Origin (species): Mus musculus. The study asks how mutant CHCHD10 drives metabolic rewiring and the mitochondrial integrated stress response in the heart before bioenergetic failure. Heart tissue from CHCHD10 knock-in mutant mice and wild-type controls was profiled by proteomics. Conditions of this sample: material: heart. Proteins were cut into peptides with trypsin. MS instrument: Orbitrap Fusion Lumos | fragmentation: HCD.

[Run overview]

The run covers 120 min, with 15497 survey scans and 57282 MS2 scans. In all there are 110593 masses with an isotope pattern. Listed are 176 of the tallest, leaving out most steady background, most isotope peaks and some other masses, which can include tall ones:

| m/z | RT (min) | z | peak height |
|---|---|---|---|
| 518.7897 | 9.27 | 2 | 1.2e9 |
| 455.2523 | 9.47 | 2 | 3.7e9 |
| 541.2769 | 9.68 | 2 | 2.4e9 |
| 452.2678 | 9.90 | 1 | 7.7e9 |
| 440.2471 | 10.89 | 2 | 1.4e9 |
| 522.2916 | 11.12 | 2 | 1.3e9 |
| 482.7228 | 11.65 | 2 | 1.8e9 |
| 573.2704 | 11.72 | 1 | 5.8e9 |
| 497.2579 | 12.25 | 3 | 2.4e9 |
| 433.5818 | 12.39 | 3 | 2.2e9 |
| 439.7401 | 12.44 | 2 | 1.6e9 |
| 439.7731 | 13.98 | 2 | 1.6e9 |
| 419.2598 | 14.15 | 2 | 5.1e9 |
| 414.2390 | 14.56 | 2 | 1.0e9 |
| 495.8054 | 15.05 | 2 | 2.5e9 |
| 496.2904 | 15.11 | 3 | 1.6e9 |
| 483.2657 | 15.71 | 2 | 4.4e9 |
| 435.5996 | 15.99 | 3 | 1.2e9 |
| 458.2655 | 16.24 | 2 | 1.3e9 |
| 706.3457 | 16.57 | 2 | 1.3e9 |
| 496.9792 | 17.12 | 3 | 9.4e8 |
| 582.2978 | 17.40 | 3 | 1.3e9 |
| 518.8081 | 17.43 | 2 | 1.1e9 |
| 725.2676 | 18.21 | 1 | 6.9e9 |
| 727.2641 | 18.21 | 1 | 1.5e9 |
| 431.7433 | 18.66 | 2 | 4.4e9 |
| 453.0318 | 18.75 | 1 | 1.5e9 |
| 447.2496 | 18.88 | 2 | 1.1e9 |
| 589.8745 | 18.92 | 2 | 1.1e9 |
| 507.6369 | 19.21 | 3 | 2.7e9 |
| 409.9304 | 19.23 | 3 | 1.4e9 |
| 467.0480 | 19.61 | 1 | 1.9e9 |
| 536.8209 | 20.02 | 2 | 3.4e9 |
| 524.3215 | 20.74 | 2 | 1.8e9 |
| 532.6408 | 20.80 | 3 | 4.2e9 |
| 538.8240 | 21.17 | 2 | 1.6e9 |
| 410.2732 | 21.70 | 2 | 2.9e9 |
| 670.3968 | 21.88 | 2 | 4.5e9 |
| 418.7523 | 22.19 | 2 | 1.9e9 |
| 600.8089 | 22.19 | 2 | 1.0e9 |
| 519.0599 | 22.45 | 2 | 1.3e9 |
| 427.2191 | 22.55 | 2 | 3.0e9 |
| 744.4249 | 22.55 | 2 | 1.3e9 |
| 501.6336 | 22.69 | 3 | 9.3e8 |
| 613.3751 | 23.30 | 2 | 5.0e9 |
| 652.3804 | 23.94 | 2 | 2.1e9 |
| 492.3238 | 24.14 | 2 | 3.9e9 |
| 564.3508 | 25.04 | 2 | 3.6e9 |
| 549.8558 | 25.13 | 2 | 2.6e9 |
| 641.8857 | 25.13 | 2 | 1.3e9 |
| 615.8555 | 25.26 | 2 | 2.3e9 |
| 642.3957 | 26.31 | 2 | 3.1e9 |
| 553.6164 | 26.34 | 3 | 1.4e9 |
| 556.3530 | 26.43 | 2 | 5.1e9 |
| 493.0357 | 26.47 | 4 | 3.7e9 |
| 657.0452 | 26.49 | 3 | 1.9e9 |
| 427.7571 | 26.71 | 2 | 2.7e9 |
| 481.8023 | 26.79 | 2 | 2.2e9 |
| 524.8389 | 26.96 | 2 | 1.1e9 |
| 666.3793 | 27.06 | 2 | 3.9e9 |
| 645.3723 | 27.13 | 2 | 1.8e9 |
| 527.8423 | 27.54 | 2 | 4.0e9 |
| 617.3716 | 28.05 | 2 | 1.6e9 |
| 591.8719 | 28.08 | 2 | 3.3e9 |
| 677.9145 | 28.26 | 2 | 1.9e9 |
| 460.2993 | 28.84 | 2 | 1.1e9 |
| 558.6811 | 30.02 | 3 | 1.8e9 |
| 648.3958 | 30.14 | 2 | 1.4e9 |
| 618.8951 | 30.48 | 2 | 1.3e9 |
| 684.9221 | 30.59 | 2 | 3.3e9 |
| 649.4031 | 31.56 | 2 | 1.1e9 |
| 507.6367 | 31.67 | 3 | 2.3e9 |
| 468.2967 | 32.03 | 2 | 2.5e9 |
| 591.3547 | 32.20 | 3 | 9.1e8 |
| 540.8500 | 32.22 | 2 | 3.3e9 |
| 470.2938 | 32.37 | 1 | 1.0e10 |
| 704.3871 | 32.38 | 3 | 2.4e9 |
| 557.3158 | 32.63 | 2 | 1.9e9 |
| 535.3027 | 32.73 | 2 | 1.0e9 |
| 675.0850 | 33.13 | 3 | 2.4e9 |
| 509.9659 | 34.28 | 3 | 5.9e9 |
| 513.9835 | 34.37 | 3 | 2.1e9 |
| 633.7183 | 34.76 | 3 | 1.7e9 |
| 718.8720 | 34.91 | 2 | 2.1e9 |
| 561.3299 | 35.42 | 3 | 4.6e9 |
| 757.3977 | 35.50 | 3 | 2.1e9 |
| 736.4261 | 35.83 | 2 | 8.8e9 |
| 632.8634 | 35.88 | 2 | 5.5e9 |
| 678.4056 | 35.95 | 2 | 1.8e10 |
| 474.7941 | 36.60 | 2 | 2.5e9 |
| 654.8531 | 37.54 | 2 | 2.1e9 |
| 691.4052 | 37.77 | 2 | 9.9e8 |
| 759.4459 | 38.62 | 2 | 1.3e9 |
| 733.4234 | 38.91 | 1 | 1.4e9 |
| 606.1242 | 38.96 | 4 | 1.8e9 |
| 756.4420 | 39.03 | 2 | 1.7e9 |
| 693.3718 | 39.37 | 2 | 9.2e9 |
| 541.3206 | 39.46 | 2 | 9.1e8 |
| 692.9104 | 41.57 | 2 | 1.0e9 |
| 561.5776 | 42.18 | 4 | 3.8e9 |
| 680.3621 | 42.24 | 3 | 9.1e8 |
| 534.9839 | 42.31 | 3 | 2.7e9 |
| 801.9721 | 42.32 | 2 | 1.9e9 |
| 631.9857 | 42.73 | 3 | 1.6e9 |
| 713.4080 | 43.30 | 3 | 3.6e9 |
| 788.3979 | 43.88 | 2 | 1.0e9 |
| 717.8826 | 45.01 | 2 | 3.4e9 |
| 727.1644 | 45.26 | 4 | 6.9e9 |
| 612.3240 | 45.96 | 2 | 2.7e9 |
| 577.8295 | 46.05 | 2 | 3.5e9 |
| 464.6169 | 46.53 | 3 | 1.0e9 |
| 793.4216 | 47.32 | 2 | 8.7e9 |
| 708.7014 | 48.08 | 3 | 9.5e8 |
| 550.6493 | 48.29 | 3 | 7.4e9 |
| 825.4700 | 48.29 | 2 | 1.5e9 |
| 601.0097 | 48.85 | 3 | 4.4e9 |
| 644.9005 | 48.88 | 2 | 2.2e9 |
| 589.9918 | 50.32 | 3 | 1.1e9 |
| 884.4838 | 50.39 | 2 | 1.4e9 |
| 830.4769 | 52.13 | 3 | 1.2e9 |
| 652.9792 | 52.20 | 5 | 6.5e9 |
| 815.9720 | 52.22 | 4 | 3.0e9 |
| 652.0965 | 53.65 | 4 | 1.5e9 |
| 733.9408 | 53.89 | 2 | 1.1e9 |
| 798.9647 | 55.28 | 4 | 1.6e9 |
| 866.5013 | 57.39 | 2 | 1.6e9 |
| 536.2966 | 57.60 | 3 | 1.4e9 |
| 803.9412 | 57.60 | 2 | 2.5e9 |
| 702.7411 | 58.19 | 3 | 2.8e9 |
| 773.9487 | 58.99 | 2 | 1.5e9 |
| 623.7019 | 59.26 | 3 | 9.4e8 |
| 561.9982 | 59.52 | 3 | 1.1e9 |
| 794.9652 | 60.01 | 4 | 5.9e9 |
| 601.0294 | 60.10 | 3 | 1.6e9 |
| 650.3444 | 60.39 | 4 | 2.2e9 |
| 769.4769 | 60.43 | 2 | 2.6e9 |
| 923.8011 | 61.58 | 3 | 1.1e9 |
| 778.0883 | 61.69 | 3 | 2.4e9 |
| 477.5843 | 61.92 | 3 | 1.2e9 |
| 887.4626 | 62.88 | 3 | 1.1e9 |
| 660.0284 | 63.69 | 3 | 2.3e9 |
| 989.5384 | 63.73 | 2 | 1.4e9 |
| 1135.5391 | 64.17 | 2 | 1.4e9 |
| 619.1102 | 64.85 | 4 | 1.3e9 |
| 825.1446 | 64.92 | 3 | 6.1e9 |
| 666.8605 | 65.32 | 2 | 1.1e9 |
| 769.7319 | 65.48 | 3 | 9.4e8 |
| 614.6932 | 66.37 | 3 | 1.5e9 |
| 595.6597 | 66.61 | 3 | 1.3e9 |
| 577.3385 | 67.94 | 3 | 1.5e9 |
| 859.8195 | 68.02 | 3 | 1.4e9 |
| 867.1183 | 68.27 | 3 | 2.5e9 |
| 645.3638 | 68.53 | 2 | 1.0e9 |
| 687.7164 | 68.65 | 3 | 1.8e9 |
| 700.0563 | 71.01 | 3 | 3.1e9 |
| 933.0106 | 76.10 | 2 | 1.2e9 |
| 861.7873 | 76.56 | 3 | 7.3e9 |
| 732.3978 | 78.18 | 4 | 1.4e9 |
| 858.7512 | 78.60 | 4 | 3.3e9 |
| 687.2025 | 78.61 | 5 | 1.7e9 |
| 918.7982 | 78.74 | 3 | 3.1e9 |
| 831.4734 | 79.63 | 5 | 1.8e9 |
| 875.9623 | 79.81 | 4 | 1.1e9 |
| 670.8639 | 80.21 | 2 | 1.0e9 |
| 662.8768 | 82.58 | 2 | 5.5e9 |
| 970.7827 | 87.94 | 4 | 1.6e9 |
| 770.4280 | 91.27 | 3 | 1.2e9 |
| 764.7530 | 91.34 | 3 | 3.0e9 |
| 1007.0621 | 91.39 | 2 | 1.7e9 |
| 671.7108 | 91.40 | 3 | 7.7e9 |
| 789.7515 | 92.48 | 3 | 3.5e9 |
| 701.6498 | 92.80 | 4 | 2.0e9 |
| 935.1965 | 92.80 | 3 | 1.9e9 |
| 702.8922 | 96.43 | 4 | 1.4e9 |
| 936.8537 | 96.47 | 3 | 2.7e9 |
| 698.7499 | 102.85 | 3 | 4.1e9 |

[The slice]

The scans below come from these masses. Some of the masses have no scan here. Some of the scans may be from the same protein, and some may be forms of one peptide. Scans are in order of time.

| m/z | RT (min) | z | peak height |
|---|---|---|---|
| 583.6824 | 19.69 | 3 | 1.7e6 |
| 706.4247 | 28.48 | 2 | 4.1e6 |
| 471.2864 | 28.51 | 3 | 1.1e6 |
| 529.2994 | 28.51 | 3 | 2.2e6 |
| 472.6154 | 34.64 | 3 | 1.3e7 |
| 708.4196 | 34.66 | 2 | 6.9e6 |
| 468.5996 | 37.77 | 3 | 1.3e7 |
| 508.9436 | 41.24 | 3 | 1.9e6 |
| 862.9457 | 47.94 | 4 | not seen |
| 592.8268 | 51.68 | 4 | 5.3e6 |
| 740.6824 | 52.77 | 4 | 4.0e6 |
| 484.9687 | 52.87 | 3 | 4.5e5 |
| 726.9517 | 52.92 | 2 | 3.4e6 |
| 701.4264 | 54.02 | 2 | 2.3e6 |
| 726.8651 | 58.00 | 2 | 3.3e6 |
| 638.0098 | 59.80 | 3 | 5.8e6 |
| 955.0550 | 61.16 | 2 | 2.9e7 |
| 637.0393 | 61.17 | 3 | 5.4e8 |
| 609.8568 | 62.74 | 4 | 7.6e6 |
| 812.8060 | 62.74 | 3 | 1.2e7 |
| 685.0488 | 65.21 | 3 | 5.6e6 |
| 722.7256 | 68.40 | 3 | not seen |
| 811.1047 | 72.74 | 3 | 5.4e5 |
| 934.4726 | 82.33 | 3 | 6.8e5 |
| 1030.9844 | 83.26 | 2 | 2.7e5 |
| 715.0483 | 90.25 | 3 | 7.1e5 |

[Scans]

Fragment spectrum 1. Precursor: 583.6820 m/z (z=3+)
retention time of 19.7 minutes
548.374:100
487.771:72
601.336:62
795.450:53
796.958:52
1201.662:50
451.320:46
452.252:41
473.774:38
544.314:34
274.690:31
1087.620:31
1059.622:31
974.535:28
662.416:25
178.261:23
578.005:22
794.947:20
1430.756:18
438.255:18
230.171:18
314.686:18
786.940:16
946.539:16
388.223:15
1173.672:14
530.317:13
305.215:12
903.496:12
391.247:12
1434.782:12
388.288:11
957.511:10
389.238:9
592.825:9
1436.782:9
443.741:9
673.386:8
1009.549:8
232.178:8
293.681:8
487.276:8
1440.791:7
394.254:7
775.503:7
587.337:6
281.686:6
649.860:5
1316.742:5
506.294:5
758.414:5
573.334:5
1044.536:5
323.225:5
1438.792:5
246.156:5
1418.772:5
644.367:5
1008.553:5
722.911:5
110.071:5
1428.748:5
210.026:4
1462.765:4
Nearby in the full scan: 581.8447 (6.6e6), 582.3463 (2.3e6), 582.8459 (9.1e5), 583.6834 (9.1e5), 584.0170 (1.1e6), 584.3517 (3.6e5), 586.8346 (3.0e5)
Fragment ions:
- 274.690: y(2) 2+
- 305.215: whole tag
- 388.223: b(4) 2+
- 443.741: b(5)-NH3 2+
- 451.320: y(1)
- 452.252: b(5) 2+
- 487.771: b(6) 2+
- 544.314: b(7) 2+
- 548.374: y(2)
- 573.334: b(2)-NH3
- 578.005: parent-NH3 3+
- 592.825: b(8)-NH3 2+
- 601.336: b(8) 2+
- 644.367: b(3)-NH3
- 649.860: b(9) 2+
- 662.416: y(3)
- 758.414: b(4)-NH3
- 775.503: y(4)
- 903.496: b(5)
- 946.539: a(6)
- 957.511: b(6)-NH3
- 974.535: b(6)
- 1059.622: a(7)
- 1087.620: b(7)
- 1173.672: a(8)
- 1201.662: b(8)
Call: (tmtpro)-REANQAINPK(tmtpro) 99%
From: Probable ATP-dependent RNA helicase DDX5 (Ddx5, Q61656)

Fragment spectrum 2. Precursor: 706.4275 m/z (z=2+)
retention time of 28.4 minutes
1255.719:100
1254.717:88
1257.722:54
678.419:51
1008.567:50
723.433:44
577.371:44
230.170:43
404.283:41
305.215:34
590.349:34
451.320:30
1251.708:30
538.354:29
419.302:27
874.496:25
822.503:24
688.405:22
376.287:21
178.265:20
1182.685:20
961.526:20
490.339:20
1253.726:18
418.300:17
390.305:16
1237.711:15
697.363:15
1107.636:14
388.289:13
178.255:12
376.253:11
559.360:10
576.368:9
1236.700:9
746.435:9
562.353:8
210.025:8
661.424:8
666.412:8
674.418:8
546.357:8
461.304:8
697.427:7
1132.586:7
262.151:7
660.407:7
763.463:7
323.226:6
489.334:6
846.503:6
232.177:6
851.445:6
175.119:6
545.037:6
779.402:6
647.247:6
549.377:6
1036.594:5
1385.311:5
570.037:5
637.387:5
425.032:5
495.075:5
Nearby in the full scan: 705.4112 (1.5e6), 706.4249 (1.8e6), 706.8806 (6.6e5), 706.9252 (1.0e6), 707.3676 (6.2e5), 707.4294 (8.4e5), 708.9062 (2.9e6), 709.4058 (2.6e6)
Fragment ions:
- 305.215: whole tag
- 376.287: a(1)
- 404.283: b(1)
- 451.320: y(1)
- 461.304: b(2)
- 538.354: y(2)
- 562.353: a(3)
- 590.349: b(3)
- 666.412: y(3)
- 697.427: parent-H2O 2+
- 723.433: y(4)
- 746.435: b(5)
- 822.503: y(5)
- 846.503: a(6)
- 874.496: b(6)
- 961.526: b(7)
- 1008.567: y(7)
Call: (tmtpro)-VGEVGQSK(tmtpro) 99%
From: Protein mono-ADP-ribosyltransferase PARP3 (Parp3, Q3ULW8)

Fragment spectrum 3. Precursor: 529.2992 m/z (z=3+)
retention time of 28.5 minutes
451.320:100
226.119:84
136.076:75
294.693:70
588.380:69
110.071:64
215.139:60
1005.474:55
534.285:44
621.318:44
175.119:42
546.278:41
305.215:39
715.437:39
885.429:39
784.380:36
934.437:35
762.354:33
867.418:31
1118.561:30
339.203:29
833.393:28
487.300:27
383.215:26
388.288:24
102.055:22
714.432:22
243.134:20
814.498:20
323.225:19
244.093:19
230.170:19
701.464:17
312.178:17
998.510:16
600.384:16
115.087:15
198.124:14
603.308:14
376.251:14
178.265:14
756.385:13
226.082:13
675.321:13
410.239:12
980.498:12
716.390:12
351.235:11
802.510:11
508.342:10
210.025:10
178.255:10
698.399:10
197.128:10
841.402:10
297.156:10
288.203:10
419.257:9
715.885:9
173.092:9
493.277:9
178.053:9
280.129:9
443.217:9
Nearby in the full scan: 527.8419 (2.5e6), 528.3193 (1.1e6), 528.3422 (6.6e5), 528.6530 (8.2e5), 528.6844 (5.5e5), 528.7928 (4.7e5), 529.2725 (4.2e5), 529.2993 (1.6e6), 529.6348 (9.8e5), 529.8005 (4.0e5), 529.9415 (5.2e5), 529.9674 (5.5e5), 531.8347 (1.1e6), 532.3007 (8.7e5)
Fragment ions:
- 110.071: Imm-H
- 136.076: Imm-Y
- 197.128: internal TL-H2O
- 215.139: internal TL
- 294.693: y(2) 2+
- 305.215: whole tag
- 351.235: y(3) 2+
- 419.257: b(1)
- 451.320: y(1)
- 534.285: b(2)
- 588.380: y(2)
- 603.308: b(3)-H2O
- 621.318: b(3)
- 701.464: y(3)
- 756.385: a(4)
- 784.380: b(4)
- 802.510: y(4)
- 867.418: b(5)-H2O
- 885.429: b(5)
- 980.498: b(6)-H2O
- 998.510: b(6)
Call: (tmtpro)-NDSYTLHK(tmtpro) 99%
From: 26S proteasome regulatory subunit 8 (Psmc5, P62196)

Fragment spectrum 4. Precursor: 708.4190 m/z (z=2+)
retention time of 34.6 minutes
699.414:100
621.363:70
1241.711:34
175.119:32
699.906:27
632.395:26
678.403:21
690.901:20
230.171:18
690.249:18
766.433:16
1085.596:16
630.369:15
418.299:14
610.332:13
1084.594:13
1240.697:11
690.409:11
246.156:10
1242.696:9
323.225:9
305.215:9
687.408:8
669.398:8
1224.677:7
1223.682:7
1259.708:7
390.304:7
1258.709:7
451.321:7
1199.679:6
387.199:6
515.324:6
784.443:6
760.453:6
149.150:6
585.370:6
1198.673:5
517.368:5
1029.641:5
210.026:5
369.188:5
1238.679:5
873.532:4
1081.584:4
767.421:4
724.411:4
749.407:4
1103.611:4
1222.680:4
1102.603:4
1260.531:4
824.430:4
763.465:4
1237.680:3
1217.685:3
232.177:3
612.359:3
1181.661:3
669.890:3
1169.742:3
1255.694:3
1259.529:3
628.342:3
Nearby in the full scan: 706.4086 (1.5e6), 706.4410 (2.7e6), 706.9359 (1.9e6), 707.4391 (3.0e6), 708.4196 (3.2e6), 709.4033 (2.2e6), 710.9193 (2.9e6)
Fragment ions:
- 175.119: y(1)
- 305.215: whole tag
- 369.188: y(3)-H2O
- 387.199: y(3)
- 390.304: a(1)
- 418.299: b(1)
- 515.324: b(6) 2+
- 517.368: b(2)
- 612.359: b(8)-H2O 2+
- 621.363: b(8) 2+
- 632.395: b(3)
- 699.414: parent-H2O 2+
- 699.906: parent-NH3 2+
- 760.453: b(4)
- 766.433: y(6)-H2O
- 767.421: y(6)-NH3
- 784.443: y(6)
- 873.532: b(5)
- 1029.641: b(6)
- 1241.711: b(8)
Call: (tmtpro)-IVDQIRPDR 99%
From: Probable ATP-dependent RNA helicase DDX5 (Ddx5, Q61656) (or a close relative)

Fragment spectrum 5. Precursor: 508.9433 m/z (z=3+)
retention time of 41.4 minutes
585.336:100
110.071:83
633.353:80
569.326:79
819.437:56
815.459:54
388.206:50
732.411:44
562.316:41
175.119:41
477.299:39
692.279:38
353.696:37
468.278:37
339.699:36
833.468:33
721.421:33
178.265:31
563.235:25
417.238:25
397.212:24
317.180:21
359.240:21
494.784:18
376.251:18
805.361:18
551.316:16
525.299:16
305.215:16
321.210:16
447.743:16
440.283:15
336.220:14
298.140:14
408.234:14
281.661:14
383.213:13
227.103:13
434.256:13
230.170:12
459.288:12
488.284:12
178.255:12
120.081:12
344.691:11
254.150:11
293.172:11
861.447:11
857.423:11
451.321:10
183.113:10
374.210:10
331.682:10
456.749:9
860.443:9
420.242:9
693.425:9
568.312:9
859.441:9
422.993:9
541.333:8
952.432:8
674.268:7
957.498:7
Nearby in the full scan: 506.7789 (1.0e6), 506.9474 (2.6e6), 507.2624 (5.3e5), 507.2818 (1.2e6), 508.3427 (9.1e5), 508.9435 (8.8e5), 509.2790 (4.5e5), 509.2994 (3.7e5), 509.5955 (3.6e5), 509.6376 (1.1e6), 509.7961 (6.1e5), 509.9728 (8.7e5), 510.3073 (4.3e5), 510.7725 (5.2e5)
Fragment ions:
- 110.071: Imm-H
- 120.081: Imm-F
- 175.119: y(1)
- 227.103: internal PE
- 293.172: y(5) 2+
- 298.140: internal PEA
- 305.215: whole tag
- 344.691: b(3)-H2O 2+
- 353.696: b(3) 2+
- 359.240: y(3)
- 388.206: b(4)-H2O 2+
- 397.212: b(4) 2+
- 440.283: a(1)
- 468.278: b(1)
- 488.284: y(4)
- 541.333: a(2)
- 551.316: b(2)-H2O
- 568.312: y(5)-NH3
- 569.326: b(2)
- 585.336: y(5)
- 732.411: y(6)
- 819.437: y(7)
Call: (tmtpro)-YTHSFPEALR 99%
From: NAD kinase 2, mitochondrial (Nadk2, Q8C5H8)

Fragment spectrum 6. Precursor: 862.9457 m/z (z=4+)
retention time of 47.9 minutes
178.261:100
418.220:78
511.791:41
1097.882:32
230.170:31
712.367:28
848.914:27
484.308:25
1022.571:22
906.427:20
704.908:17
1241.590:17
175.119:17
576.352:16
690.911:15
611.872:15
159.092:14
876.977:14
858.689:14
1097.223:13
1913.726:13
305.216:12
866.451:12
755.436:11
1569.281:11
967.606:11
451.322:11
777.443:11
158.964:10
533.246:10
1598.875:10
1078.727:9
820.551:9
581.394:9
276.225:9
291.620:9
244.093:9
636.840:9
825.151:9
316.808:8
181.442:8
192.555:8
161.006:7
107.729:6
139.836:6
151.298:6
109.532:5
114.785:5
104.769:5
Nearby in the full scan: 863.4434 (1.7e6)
Fragment ions:
- 159.092: Imm-W
- 175.119: y(1)
- 244.093: internal QD
- 305.216: whole tag
- 418.220: y(3)
- 484.308: b(3) 2+
- 511.791: y(6) 2+
- 533.246: y(4)
- 576.352: b(5) 2+
- 611.872: b(6) 2+
- 704.908: b(7) 2+
- 712.367: y(10) 2+
- 755.436: b(8) 2+
- 820.551: b(2)-H2O
- 848.914: y(13) 2+
- 858.689: parent-NH3 4+
- 876.977: b(10) 2+
- 906.427: y(14) 2+
- 967.606: b(3)
- 1022.571: y(6)
- 1241.590: y(20) 2+
Call: (tmtpro)-K(tmtpro)TEPSAWTQDTGDTNAN(deam)GK(tmtpro)DWGR 98%
From: Protein LYRIC (Mtdh, Q80WJ7)

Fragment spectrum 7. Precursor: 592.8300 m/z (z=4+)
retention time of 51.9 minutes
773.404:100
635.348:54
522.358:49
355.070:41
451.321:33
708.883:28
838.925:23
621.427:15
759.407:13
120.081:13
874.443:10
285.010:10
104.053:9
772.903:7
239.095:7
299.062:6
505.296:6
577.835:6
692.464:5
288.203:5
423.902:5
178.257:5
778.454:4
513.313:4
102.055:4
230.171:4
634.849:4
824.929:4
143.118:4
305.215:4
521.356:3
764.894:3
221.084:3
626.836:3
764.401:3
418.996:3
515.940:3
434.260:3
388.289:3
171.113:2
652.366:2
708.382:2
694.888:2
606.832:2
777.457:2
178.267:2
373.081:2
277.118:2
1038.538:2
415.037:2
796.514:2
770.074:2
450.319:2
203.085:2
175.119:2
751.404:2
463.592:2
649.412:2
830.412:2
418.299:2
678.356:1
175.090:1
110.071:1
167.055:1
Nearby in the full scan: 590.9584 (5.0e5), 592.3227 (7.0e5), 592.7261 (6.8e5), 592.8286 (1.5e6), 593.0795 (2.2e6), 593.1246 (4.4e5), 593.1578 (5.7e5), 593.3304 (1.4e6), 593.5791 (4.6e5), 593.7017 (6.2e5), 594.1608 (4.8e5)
Fragment ions:
- 102.055: Imm-E
- 104.053: Imm-M
- 110.071: Imm-H
- 120.081: Imm-F
- 143.118: internal AV-CO
- 171.113: internal AV
- 175.090: internal MA-CO
- 203.085: internal MA
- 277.118: internal FE
- 305.215: whole tag
- 423.902: b(8) 3+
- 451.321: y(1)
- 513.313: b(6) 2+
- 515.940: b(10) 3+
- 522.358: y(2)
- 577.835: b(7) 2+
- 621.427: y(3)
- 626.836: b(8)-NH3 2+
- 635.348: b(8) 2+
- 692.464: y(4)
- 708.883: b(9) 2+
- 764.401: b(10)-H2O 2+
- 764.894: b(10)-NH3 2+
- 773.404: b(10) 2+
- 796.514: b(4)
- 830.412: b(11)-NH3 2+
- 838.925: b(11) 2+
- 874.443: b(12) 2+
Call: (tmtpro)-RVHVTQEDFEMAVAK(tmtpro) 99%
From: 26S proteasome regulatory subunit 8 (Psmc5, P62196)

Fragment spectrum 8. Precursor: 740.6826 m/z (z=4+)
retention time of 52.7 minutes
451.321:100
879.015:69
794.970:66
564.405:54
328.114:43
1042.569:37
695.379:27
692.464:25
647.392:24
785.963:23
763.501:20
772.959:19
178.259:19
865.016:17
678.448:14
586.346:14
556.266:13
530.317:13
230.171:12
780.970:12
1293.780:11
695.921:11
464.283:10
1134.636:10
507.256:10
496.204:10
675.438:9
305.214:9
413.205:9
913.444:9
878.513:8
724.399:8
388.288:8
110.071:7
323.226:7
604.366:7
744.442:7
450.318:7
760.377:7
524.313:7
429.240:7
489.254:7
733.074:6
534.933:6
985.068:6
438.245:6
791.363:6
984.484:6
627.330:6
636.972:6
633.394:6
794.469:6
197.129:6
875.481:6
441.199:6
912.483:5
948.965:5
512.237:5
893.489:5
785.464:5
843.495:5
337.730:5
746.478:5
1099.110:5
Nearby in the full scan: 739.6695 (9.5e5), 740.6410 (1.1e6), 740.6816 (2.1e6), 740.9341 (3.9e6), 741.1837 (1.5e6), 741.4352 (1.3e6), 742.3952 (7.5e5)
Fragment ions:
- 305.214: whole tag
- 328.114: internal PDD
- 441.199: internal PDDL
- 451.321: y(1)
- 464.283: b(7) 3+
- 496.204: internal PAPDD
- 512.237: internal PDDLA
- 530.317: b(9) 3+
- 564.405: y(2)
- 586.346: b(11) 3+
- 647.392: b(6) 2+
- 675.438: y(3)-NH3
- 692.464: y(3)
- 695.379: b(14) 3+
- 695.921: b(7) 2+
- 733.074: b(15) 3+
- 744.442: b(8) 2+
- 746.478: y(4)-NH3
- 763.501: y(4)
- 785.963: b(9)-H2O 2+
- 794.970: b(9) 2+
- 843.495: b(10) 2+
- 879.015: b(11) 2+
- 1042.569: b(14) 2+
- 1099.110: b(15) 2+
- 1134.636: b(16) 2+
- 1293.780: b(6)
Call: (tmtpro)-K(tmtpro)REEAAPPTPAPDDLAQLK(tmtpro) 99%
From: Protein LYRIC (Mtdh, Q80WJ7)

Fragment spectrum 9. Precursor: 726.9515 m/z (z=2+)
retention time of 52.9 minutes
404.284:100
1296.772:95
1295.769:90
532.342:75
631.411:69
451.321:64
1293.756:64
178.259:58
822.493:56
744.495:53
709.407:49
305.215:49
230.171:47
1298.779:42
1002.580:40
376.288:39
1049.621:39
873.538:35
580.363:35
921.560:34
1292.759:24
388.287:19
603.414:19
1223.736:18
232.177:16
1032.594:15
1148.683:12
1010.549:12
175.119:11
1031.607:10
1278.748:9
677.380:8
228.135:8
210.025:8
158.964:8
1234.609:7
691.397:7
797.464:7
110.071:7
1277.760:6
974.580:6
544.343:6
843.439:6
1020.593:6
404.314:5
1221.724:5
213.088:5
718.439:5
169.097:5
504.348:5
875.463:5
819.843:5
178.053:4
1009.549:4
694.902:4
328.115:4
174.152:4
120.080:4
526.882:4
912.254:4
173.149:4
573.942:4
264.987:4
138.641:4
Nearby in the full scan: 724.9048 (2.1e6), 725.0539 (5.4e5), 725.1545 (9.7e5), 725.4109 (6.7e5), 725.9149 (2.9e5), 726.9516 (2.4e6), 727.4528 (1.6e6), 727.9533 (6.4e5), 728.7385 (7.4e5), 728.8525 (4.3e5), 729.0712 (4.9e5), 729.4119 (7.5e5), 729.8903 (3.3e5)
Fragment ions:
- 228.135: internal QV
- 305.215: whole tag
- 376.288: a(1)
- 404.284: b(1)
- 451.321: y(1)
- 504.348: a(2)
- 532.342: b(2)
- 580.363: y(2)
- 603.414: a(3)
- 631.411: b(3)
- 691.397: y(3)-H2O
- 709.407: y(3)
- 718.439: parent-NH3 2+
- 744.495: b(4)
- 822.493: y(4)
- 873.538: b(5)
- 921.560: y(5)
- 974.580: a(6)
- 1002.580: b(6)
- 1031.607: y(6)-H2O
- 1032.594: y(6)-NH3
- 1049.621: y(6)
Call: (tmtpro)-VQVLEEK(tmtpro) 99%
From: EMILIN-2 (Emilin2, Q8K482)

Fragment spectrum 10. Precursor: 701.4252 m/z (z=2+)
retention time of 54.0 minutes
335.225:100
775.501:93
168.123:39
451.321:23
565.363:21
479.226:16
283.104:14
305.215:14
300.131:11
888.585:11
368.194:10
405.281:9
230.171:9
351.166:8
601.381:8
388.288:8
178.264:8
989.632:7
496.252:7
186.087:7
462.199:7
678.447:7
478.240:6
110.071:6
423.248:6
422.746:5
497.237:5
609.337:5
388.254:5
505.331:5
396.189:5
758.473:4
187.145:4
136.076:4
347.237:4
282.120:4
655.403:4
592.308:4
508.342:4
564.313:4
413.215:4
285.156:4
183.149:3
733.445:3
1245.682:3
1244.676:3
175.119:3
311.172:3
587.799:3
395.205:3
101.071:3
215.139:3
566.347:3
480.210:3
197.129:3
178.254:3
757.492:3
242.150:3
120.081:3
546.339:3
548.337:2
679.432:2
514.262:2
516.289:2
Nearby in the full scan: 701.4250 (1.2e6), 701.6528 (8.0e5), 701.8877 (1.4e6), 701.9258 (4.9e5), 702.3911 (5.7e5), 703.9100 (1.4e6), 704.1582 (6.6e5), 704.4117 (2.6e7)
Fragment ions:
- 101.071: a(1)
- 186.087: b(2)
- 187.145: internal LT-CO
- 197.129: internal LT-H2O
- 215.139: internal LT
- 282.120: b(3)-H2O
- 283.104: b(3)-NH3
- 285.156: internal GNL
- 300.131: b(3)
- 305.215: whole tag
- 395.205: b(4)-H2O
- 396.189: b(4)-NH3
- 413.215: b(4)
- 451.321: y(1)
- 496.252: b(5)-H2O
- 497.237: b(5)-NH3
- 514.262: b(5)
- 548.337: y(2)-NH3
- 565.363: y(2)
- 609.337: b(6)-H2O
- 678.447: y(3)
- 757.492: y(4)-H2O
- 758.473: y(4)-NH3
- 775.501: y(4)
- 888.585: y(5)
- 989.632: y(6)
Call: QGNLTLPLNK(tmtpro) 99%
From: NAD kinase 2, mitochondrial (Nadk2, Q8C5H8)

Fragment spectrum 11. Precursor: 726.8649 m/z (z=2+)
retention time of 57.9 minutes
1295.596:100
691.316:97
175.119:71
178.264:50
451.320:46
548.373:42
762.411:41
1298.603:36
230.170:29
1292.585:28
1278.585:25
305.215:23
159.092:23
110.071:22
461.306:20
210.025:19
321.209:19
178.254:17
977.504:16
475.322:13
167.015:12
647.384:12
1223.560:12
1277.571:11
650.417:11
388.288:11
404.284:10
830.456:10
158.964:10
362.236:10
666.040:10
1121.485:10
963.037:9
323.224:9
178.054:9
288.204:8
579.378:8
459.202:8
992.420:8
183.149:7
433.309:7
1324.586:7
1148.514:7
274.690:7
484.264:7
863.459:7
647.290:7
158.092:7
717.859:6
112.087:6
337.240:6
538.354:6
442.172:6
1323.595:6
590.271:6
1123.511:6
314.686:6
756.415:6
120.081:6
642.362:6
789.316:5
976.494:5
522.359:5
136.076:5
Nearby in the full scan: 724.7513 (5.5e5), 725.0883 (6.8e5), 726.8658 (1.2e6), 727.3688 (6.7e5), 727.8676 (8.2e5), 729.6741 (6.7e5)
Fragment ions:
- 112.087: Imm-R-NH3
- 158.092: y(1)-NH3
- 159.092: Imm-W
- 175.119: y(1)
- 305.215: whole tag
- 362.236: b(1)
- 433.309: a(2)
- 459.202: y(3)-NH3
- 461.306: b(2)
- 590.271: y(4)
- 647.384: b(3)
- 691.316: y(5)
- 717.859: parent-H2O 2+
- 762.411: b(4)
- 789.316: y(6)-NH3
- 863.459: b(5)
- 977.504: b(6)
- 992.420: y(7)
Call: (tmtpro)-GVWDTNWDR 99%
From: Serine/threonine-protein phosphatase PGAM5, mitochondrial (Pgam5, Q8BX10)

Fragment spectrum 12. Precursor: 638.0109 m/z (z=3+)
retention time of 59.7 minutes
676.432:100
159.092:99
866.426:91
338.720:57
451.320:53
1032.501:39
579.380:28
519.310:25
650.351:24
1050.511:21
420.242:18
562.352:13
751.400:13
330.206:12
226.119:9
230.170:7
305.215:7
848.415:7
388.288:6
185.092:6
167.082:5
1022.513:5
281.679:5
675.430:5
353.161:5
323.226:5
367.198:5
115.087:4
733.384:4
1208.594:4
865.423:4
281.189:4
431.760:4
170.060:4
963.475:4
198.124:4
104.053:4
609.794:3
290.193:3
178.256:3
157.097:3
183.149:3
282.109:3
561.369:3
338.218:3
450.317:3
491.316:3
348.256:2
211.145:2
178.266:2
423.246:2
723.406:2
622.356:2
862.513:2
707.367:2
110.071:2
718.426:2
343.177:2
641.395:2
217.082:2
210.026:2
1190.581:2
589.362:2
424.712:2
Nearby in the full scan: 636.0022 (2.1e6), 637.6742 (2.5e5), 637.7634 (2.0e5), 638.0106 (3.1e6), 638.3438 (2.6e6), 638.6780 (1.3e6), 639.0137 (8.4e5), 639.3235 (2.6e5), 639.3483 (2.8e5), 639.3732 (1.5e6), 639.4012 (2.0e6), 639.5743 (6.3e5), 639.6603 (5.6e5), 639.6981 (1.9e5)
Fragment ions:
- 104.053: Imm-M
- 157.097: internal PS-CO
- 159.092: Imm-W
- 167.082: internal PS-H2O
- 185.092: internal PS
- 198.124: internal PQ-CO
- 217.082: internal TD
- 226.119: internal PQ
- 281.679: y(2)-NH3 2+
- 290.193: y(2) 2+
- 305.215: whole tag
- 330.206: y(3)-NH3 2+
- 338.720: y(3) 2+
- 420.242: b(1)
- 423.246: y(4)-NH3 2+
- 431.760: y(4) 2+
- 451.320: y(1)
- 491.316: a(2)
- 519.310: b(2)
- 561.369: y(2)-H2O
- 562.352: y(2)-NH3
- 579.380: y(2)
- 622.356: a(3)
- 650.351: b(3)
- 676.432: y(3)
- 723.406: a(4)
- 733.384: b(4)-H2O
- 751.400: b(4)
- 848.415: b(5)-H2O
- 862.513: y(4)
- 866.426: b(5)
- 963.475: b(6)
- 1022.513: a(7)
- 1032.501: b(7)-H2O
- 1050.511: b(7)
Call: (tmtpro)-DVMTDPSWPQK(tmtpro) 99%
From: Collagen alpha-1(XV) chain (Col15a1, O35206)

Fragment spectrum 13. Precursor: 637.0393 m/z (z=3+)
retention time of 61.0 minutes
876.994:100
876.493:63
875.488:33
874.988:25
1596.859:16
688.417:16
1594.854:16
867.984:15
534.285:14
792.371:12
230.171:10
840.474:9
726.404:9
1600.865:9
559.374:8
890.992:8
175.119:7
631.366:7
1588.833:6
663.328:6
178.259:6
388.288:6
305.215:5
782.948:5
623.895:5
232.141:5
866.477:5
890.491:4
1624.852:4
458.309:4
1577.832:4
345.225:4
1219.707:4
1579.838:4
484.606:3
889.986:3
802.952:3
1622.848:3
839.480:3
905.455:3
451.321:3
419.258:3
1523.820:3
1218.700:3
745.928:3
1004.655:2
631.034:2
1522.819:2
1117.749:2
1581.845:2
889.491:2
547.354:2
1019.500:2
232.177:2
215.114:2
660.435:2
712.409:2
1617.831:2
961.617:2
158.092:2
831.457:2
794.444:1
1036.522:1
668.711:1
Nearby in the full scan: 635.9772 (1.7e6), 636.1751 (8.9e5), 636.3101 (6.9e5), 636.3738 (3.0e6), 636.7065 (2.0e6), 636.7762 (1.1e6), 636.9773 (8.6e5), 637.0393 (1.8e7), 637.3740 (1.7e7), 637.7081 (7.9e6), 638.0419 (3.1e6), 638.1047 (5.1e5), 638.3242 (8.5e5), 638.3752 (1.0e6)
Fragment ions:
- 158.092: y(1)-NH3
- 175.119: y(1)
- 215.114: y(2)-NH3
- 232.141: y(2)
- 305.215: whole tag
- 345.225: y(3)
- 419.258: b(1)
- 458.309: y(4)
- 534.285: b(2)
- 559.374: y(7) 2+
- 623.895: y(8) 2+
- 631.034: parent-H2O 3+
- 631.366: parent-NH3 3+
- 660.435: internal LNK(tmtpro)
- 663.328: b(3)
- 688.417: y(9) 2+
- 726.404: b(7) 2+
- 745.928: y(10) 2+
- 782.948: b(8) 2+
- 792.371: b(4)
- 905.455: b(5)
- 1004.655: y(6)
- 1019.500: b(6)
- 1117.749: y(7)
Call: (tmtpro)-NDEELNK(tmtpro)LLGR 99%
From: Histone H2A type 1-B (H2ac4, C0HKE1) (or a close relative)

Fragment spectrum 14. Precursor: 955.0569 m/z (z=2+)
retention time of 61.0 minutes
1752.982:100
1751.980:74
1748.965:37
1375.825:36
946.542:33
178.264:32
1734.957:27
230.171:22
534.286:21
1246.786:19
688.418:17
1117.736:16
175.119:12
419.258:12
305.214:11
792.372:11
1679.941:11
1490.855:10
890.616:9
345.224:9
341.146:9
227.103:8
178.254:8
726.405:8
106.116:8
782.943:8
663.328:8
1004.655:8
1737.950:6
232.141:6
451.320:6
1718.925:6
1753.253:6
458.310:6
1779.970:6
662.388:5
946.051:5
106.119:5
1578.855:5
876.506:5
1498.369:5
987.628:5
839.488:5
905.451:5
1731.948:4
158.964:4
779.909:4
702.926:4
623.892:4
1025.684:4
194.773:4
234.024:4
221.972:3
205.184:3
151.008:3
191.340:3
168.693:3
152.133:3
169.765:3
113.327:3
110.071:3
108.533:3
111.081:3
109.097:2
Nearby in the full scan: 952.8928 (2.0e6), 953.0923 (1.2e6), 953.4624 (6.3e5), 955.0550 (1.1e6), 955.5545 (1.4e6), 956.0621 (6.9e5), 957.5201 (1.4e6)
Same neutral mass as scan 13, in a different charge state and at about the same time. Recurring here: that scan's y(1), y(2), y(3), y(4), y(6), y(7), y(8) 2+ and y(9) 2+.
Fragment ions:
- 175.119: y(1)
- 232.141: y(2)
- 305.214: whole tag
- 345.224: y(3)
- 419.258: b(1)
- 458.310: y(4)
- 534.286: b(2)
- 623.892: y(8) 2+
- 663.328: b(3)
- 688.418: y(9) 2+
- 726.405: b(7) 2+
- 782.943: b(8) 2+
- 792.372: b(4)
- 839.488: b(9) 2+
- 890.616: y(5)
- 905.451: b(5)
- 946.051: parent-H2O 2+
- 946.542: parent-NH3 2+
- 987.628: y(6)-NH3
- 1004.655: y(6)
- 1117.736: y(7)
- 1246.786: y(8)
- 1375.825: y(9)
- 1490.855: y(10)
Call: (tmtpro)-NDEELNK(tmtpro)LLGR 99%
From: Histone H2A type 1-B (H2ac4, C0HKE1) (or a close relative)

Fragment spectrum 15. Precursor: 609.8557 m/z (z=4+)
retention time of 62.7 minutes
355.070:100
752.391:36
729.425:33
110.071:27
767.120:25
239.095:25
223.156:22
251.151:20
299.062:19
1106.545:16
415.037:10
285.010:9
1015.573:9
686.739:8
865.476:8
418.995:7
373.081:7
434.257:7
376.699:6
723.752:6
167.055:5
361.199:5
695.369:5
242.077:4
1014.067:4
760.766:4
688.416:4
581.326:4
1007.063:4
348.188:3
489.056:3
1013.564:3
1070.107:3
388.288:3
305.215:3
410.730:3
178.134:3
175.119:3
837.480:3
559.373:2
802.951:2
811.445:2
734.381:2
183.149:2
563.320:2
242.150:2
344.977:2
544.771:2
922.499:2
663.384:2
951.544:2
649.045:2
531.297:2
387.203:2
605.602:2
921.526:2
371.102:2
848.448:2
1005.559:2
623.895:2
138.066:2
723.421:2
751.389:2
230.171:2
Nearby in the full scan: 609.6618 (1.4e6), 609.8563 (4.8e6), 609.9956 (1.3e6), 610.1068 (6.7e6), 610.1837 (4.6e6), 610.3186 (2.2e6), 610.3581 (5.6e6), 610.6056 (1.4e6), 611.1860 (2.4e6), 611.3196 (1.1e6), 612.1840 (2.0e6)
Against scan 14, this peptide measures about 527.29 Da heavier. Shared peaks include scan 14's y(1), y(8) 2+ and y(9) 2+.
Fragment ions:
- 110.071: Imm-H
- 175.119: y(1)
- 223.156: a(2)
- 251.151: b(2)
- 305.215: whole tag
- 361.199: b(3)-H2O
- 531.297: b(9) 2+
- 559.373: y(7) 2+
- 605.602: parent-NH3 4+
- 623.895: y(8) 2+
- 649.045: y(14) 3+
- 686.739: y(15) 3+
- 688.416: y(9) 2+
- 729.425: y(16) 3+
- 767.120: y(17) 3+
- 802.951: y(11) 2+
Call: HLQLAIRNDEELNK(tmtpro)LLGR 99%
From: Histone H2A type 1-B (H2ac4, C0HKE1) (or a close relative)

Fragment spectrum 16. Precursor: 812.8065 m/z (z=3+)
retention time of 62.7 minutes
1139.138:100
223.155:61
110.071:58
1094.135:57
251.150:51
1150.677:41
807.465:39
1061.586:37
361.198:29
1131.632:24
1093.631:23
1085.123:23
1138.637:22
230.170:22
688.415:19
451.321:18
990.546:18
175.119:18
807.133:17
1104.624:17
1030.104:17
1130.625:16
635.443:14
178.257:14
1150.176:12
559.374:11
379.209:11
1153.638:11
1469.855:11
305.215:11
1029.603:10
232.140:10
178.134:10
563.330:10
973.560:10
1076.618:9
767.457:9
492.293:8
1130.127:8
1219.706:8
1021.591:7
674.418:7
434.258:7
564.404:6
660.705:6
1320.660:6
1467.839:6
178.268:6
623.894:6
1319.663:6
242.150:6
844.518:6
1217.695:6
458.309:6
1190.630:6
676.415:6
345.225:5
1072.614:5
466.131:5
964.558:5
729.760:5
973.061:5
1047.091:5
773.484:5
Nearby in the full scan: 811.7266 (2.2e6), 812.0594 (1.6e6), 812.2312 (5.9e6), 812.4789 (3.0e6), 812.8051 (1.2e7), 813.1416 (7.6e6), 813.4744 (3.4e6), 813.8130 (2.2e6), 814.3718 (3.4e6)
The same neutral mass as scan 15, in a different charge state and at about the same time. The peaks in common include that scan's b(2), y(1), y(7) 2+, y(8) 2+ and y(9) 2+.
Fragment ions:
- 110.071: Imm-H
- 175.119: y(1)
- 223.155: a(2)
- 232.140: y(2)
- 242.150: internal LQ
- 251.150: b(2)
- 305.215: whole tag
- 345.225: y(3)
- 361.198: b(3)-H2O
- 379.209: b(3)
- 458.309: y(4)
- 492.293: b(4)
- 559.374: y(7) 2+
- 563.330: b(5)
- 623.894: y(8) 2+
- 676.415: b(6)
- 688.415: y(9) 2+
- 807.133: parent-NH3 3+
- 807.465: parent-NH3 3+ 13C
- 973.061: y(14) 2+
- 973.560: y(14) 2+ 13C
- 1029.603: y(15) 2+
- 1030.104: y(15) 2+ 13C
- 1061.586: b(9)
- 1085.123: y(16)-NH3 2+
- 1093.631: y(16) 2+
- 1094.135: b(16)-H2O 2+
- 1150.176: y(17) 2+
- 1190.630: b(10)
- 1319.663: b(11)
- 1320.660: b(11) 13C
Call: HLQLAIRNDEELNK(tmtpro)LLGR 99%
From: Histone H2A type 1-B (H2ac4, C0HKE1) (or a close relative)

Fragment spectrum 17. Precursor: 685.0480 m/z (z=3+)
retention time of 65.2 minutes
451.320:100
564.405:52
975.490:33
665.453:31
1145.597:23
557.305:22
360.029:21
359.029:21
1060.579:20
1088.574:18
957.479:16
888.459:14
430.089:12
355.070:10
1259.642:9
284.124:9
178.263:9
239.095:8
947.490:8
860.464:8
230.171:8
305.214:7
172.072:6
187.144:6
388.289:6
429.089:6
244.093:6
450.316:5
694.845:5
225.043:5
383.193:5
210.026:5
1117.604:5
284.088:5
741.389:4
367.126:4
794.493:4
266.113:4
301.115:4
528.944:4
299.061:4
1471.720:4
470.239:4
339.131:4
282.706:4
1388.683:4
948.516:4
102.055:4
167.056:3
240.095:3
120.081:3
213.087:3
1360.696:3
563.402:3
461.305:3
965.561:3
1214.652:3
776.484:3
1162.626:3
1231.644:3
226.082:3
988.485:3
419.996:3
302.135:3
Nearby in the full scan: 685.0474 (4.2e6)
Fragment ions:
- 102.055: Imm-E
- 120.081: Imm-F
- 172.072: internal GN
- 226.082: internal NE-H2O
- 244.093: internal NE
- 282.706: y(2) 2+
- 284.124: b(3)-H2O
- 301.115: internal GNE
- 302.135: b(3)
- 305.214: whole tag
- 383.193: b(4)-H2O
- 451.320: y(1)
- 557.305: b(5)
- 564.405: y(2)
- 665.453: y(3)
- 694.845: b(13) 2+
- 741.389: b(7)
- 776.484: y(4)-H2O
- 794.493: y(4)
- 860.464: a(8)
- 888.459: b(8)
- 947.490: a(9)
- 957.479: b(9)-H2O
- 965.561: y(6)
- 975.490: b(9)
- 1060.579: a(10)
- 1088.574: b(10)
- 1117.604: a(11)
- 1145.597: b(11)
- 1231.644: a(12)
- 1259.642: b(12)
- 1388.683: b(13)
- 1471.720: b(14)-H2O
Call: (ac)-ASTVRPSFSLGNETLK(tmtpro) 99%
From: Xaa-Pro dipeptidase (Pepd, Q11136)

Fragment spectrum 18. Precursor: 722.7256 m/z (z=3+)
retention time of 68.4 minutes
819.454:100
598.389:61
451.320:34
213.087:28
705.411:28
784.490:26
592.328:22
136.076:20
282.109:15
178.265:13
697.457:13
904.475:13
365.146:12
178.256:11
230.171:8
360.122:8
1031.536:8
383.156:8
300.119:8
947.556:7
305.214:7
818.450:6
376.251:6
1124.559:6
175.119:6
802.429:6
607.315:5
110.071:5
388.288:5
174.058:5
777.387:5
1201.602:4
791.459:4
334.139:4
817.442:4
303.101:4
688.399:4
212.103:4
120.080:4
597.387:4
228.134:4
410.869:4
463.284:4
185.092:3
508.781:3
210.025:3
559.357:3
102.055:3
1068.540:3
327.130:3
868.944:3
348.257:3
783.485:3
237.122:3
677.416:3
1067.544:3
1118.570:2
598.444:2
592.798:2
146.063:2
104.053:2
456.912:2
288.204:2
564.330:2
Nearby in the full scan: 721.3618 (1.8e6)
Fragment ions:
- 102.055: Imm-E
- 120.080: Imm-F
- 136.076: Imm-Y
- 185.092: internal PD-CO
- 212.103: internal NP
- 213.087: internal PD
- 228.134: internal LN
- 282.109: internal PDS-H2O
- 300.119: internal PDS
- 305.214: whole tag
- 327.130: internal NPD
- 348.257: a(1)
- 376.251: b(1)
- 451.320: y(1)
- 463.284: b(2)
- 564.330: a(3)
- 592.328: b(3)
- 598.389: y(2)
- 677.416: a(4)
- 697.457: y(3)
- 705.411: b(4)
- 784.490: y(4)
- 791.459: a(5)
- 802.429: b(5)-NH3
- 819.454: b(5)
- 947.556: y(5)
- 1031.536: b(7)
- 1118.570: b(8)
- 1201.602: b(9)-H2O
Call: (tmtpro)-ASELNPDSTYSVFK(tmtpro) 99%
From: Superkiller complex protein 3 (Skic3, F8VPK0)

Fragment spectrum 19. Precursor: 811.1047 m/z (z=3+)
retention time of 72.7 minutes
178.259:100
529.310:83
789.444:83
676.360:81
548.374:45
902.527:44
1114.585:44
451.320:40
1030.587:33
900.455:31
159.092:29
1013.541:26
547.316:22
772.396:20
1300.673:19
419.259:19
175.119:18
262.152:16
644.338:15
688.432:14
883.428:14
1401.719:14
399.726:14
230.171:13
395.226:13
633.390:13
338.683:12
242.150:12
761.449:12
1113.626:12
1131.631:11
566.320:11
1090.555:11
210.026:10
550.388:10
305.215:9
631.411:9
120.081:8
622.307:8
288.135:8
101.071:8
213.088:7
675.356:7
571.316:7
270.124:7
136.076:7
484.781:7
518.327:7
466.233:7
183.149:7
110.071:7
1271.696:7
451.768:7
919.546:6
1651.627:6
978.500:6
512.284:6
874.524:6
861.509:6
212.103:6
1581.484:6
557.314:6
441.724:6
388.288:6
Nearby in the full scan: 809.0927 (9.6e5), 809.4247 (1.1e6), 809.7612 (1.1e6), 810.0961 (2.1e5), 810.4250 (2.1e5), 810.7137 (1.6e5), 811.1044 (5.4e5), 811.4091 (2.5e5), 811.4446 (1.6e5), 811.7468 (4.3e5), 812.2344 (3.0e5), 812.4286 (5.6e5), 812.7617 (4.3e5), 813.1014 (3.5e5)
Fragment ions:
- 101.071: Imm-Q
- 159.092: Imm-W
- 175.119: y(1)
- 242.150: internal LQ
- 262.152: y(2)
- 270.124: internal TW-H2O
- 288.135: internal TW
- 305.215: whole tag
- 419.259: b(1)
- 441.724: y(8)-H2O 2+
- 512.284: y(5)-NH3
- 529.310: y(5)
- 547.316: b(2)
- 644.338: y(6)
- 676.360: b(3)
- 761.449: a(4)
- 772.396: y(7)
- 789.444: b(4)
- 883.428: y(8)-NH3
- 900.455: y(8)
- 902.527: b(5)
- 1013.541: y(9)
- 1030.587: b(6)
- 1113.626: b(7)-H2O
- 1114.585: y(10)
- 1131.631: b(7)
- 1300.673: y(11)
- 1401.719: y(12)
Call: (tmtpro)-NQEILQTWTIQQDGPISR 99%
From: KICSTOR complex protein kaptin (Kptn, Q8VCX6)

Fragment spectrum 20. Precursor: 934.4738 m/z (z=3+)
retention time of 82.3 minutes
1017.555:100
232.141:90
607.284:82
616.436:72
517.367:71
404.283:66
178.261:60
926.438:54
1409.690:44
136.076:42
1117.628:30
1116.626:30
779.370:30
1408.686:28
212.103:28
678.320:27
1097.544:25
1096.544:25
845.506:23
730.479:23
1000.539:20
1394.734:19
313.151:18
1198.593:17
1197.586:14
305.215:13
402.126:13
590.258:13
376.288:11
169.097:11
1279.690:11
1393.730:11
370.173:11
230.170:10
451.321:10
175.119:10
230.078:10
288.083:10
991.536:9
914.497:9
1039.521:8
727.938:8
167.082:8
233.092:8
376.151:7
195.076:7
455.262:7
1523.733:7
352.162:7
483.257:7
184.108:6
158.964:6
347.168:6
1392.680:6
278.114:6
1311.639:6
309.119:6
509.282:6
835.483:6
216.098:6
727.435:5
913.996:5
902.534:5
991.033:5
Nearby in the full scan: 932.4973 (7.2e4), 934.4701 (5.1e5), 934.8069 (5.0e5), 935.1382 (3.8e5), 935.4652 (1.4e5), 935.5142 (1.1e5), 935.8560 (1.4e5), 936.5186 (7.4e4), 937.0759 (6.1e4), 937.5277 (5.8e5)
Fragment ions:
- 136.076: Imm-Y
- 169.097: internal AP
- 175.119: y(1)
- 184.108: internal NP-CO
- 212.103: internal NP
- 216.098: internal NT
- 230.078: internal ND
- 232.141: y(2)
- 278.114: internal YN
- 288.083: internal DGD
- 305.215: whole tag
- 313.151: internal PNT
- 347.168: y(3)
- 370.173: internal PNTG
- 376.151: internal PYD
- 376.288: a(1)
- 402.126: internal NDGD
- 404.283: b(1)
- 483.257: internal PNTGI
- 517.367: b(2)
- 590.258: y(5)-NH3
- 607.284: y(5)
- 616.436: b(3)
- 678.320: y(6)
- 730.479: b(4)
- 779.370: y(7)
- 845.506: b(5)
- 902.534: b(6)
- 926.438: y(8)
- 1017.555: b(7)
- 1039.521: y(9)
- 1096.544: y(10)
- 1097.544: y(10) 13C
- 1116.626: b(8)
- 1117.628: b(8) 13C
- 1197.586: y(11)
- 1198.593: y(11) 13C
- 1279.690: b(9)
- 1311.639: y(12)
- 1393.730: b(10)
- 1408.686: y(13)
- 1409.690: y(13) 13C
Call: (tmtpro)-VLVNDGDVYNPNTGIFTAPYDGR 99%
From: EMILIN-2 (Emilin2, Q8K482)

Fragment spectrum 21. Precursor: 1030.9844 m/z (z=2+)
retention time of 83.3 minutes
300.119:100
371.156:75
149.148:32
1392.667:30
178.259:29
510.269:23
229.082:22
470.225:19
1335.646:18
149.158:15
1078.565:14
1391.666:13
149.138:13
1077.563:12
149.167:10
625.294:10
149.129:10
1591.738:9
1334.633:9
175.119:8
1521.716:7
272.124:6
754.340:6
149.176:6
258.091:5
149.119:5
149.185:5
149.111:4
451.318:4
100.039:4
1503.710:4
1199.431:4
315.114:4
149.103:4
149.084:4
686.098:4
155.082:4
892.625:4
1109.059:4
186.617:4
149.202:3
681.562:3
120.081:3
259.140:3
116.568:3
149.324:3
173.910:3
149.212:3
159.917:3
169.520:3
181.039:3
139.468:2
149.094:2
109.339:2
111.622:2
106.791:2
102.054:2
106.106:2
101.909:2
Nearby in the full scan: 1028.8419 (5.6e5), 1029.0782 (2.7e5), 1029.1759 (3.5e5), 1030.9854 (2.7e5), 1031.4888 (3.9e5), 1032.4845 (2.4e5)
Fragment ions:
- 100.039: b(1)
- 102.054: Imm-E
- 120.081: Imm-F
- 155.082: internal GP
- 175.119: y(1)
- 229.082: b(2)
- 258.091: internal PC(cam)
- 259.140: y(2)-NH3
- 272.124: a(3)
- 300.119: b(3)
- 315.114: internal GPC(cam)
- 371.156: b(4)
- 470.225: b(5)
- 510.269: y(4)
- 625.294: y(5)
- 754.340: y(6)
- 1077.563: y(9)
- 1078.565: y(9) 13C
- 1334.633: y(11)
- 1391.666: y(12)
- 1591.738: y(14)
Call: (ac)-GEAAVAEGPC(cam)PLLEDSFTR 99%
From: KICSTOR complex protein kaptin (Kptn, Q8VCX6)

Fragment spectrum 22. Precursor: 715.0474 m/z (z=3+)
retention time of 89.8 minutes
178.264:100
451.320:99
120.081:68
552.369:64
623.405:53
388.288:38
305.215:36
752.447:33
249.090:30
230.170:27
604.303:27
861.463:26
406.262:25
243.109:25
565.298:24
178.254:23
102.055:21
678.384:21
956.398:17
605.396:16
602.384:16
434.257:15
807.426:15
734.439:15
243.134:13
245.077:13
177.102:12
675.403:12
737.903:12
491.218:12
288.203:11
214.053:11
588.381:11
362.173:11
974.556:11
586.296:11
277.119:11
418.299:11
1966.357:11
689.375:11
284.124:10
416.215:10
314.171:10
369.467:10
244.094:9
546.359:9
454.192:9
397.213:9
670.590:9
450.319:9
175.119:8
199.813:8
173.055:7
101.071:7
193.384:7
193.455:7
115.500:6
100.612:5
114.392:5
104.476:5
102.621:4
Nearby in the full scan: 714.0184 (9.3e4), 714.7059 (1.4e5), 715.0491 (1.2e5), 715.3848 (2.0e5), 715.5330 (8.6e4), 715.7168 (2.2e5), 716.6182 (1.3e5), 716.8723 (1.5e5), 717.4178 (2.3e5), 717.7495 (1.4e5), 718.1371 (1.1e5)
Fragment ions:
- 101.071: Imm-Q
- 102.055: Imm-E
- 120.081: Imm-F
- 249.090: b(2)
- 305.215: whole tag
- 362.173: b(3)
- 451.320: y(1)
- 491.218: b(4)
- 552.369: y(2)
- 586.296: b(5)-H2O
- 604.303: b(5)
- 605.396: y(3)-H2O
- 623.405: y(3)
- 734.439: y(4)-H2O
- 752.447: y(4)
Call: TM(ox)LELLNQLDGFEATK(tmtpro) 99%
From: 26S proteasome regulatory subunit 8 (Psmc5, P62196)

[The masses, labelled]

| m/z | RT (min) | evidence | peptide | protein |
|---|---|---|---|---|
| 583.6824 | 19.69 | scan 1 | (tmtpro)-REANQAINPK(tmtpro) | Ddx5 |
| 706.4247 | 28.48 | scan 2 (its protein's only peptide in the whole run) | (tmtpro)-VGEVGQSK(tmtpro) | Parp3 (rests on one peptide) |
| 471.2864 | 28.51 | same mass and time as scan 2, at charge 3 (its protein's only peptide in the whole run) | (tmtpro)-VGEVGQSK(tmtpro) | Parp3 (rests on one peptide) |
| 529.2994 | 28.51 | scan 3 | (tmtpro)-NDSYTLHK(tmtpro) | Psmc5 |
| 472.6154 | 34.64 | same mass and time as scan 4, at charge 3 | (tmtpro)-IVDQIRPDR | Ddx5 (or a close relative) |
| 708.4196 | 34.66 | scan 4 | (tmtpro)-IVDQIRPDR | Ddx5 (or a close relative) |
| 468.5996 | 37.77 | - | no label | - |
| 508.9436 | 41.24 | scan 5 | (tmtpro)-YTHSFPEALR | Nadk2 |
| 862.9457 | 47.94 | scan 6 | (tmtpro)-K(tmtpro)TEPSAWTQDTGDTNAN(deam)GK(tmtpro)DWGR | Mtdh |
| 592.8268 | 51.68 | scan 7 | (tmtpro)-RVHVTQEDFEMAVAK(tmtpro) | Psmc5 |
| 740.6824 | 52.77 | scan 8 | (tmtpro)-K(tmtpro)REEAAPPTPAPDDLAQLK(tmtpro) | Mtdh |
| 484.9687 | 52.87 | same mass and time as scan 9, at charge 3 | (tmtpro)-VQVLEEK(tmtpro) | Emilin2 |
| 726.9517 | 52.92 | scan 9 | (tmtpro)-VQVLEEK(tmtpro) | Emilin2 |
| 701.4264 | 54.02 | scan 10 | QGNLTLPLNK(tmtpro) | Nadk2 |
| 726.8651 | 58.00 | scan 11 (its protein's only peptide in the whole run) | (tmtpro)-GVWDTNWDR | Pgam5 (rests on one peptide) |
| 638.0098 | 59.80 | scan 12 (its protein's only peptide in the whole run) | (tmtpro)-DVMTDPSWPQK(tmtpro) | Col15a1 (rests on one peptide) |
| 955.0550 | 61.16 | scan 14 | (tmtpro)-NDEELNK(tmtpro)LLGR | H2ac4 (or a close relative) |
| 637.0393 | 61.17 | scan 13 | (tmtpro)-NDEELNK(tmtpro)LLGR | H2ac4 (or a close relative) |
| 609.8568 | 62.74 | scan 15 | HLQLAIRNDEELNK(tmtpro)LLGR | H2ac4 (or a close relative) |
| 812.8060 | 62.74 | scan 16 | HLQLAIRNDEELNK(tmtpro)LLGR | H2ac4 (or a close relative) |
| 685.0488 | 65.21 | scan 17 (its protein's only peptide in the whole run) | (ac)-ASTVRPSFSLGNETLK(tmtpro) | Pepd (rests on one peptide) |
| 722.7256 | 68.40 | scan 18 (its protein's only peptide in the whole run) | (tmtpro)-ASELNPDSTYSVFK(tmtpro) | Skic3 (rests on one peptide) |
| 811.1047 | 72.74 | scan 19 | (tmtpro)-NQEILQTWTIQQDGPISR | Kptn |
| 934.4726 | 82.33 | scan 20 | (tmtpro)-VLVNDGDVYNPNTGIFTAPYDGR | Emilin2 |
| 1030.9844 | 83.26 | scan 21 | (ac)-GEAAVAEGPC(cam)PLLEDSFTR | Kptn |
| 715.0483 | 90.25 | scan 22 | TM(ox)LELLNQLDGFEATK(tmtpro) | Psmc5 |

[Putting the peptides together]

- Scans 1 and 4: 2 peptides of Probable ATP-dependent RNA helicase DDX5 (Ddx5, Q61656). These scans cover residues 265-273 and 461-470 of its 614 residues. 1 of the peptides could also come from a close relative.
- Scans 3, 7 and 22: 3 peptides of 26S proteasome regulatory subunit 8 (Psmc5, P62196). These scans cover residues 118-125, 272-287 and 375-389 of its 406 residues.
- Scans 5 and 10: 2 peptides of NAD kinase 2, mitochondrial (Nadk2, Q8C5H8). These scans cover residues 186-195 and 351-360 of its 452 residues.
- Scans 6 and 8: 2 peptides of Protein LYRIC (Mtdh, Q80WJ7). These scans cover residues 88-106 and 313-335 of its 579 residues.
- Scans 9 and 20: 2 peptides of EMILIN-2 (Emilin2, Q8K482). These scans cover residues 187-193 and 950-972 of its 1074 residues.
- Scans 13, 14, 15 and 16: 2 peptides of Histone H2A type 1-B (H2ac4, C0HKE1). These scans cover residues 83-100 of its 130 residues. Each could also come from a close relative.
- Scans 19 and 21: 2 peptides of KICSTOR complex protein kaptin (Kptn, Q8VCX6). These scans cover residues 2-20 and 234-251 of its 430 residues.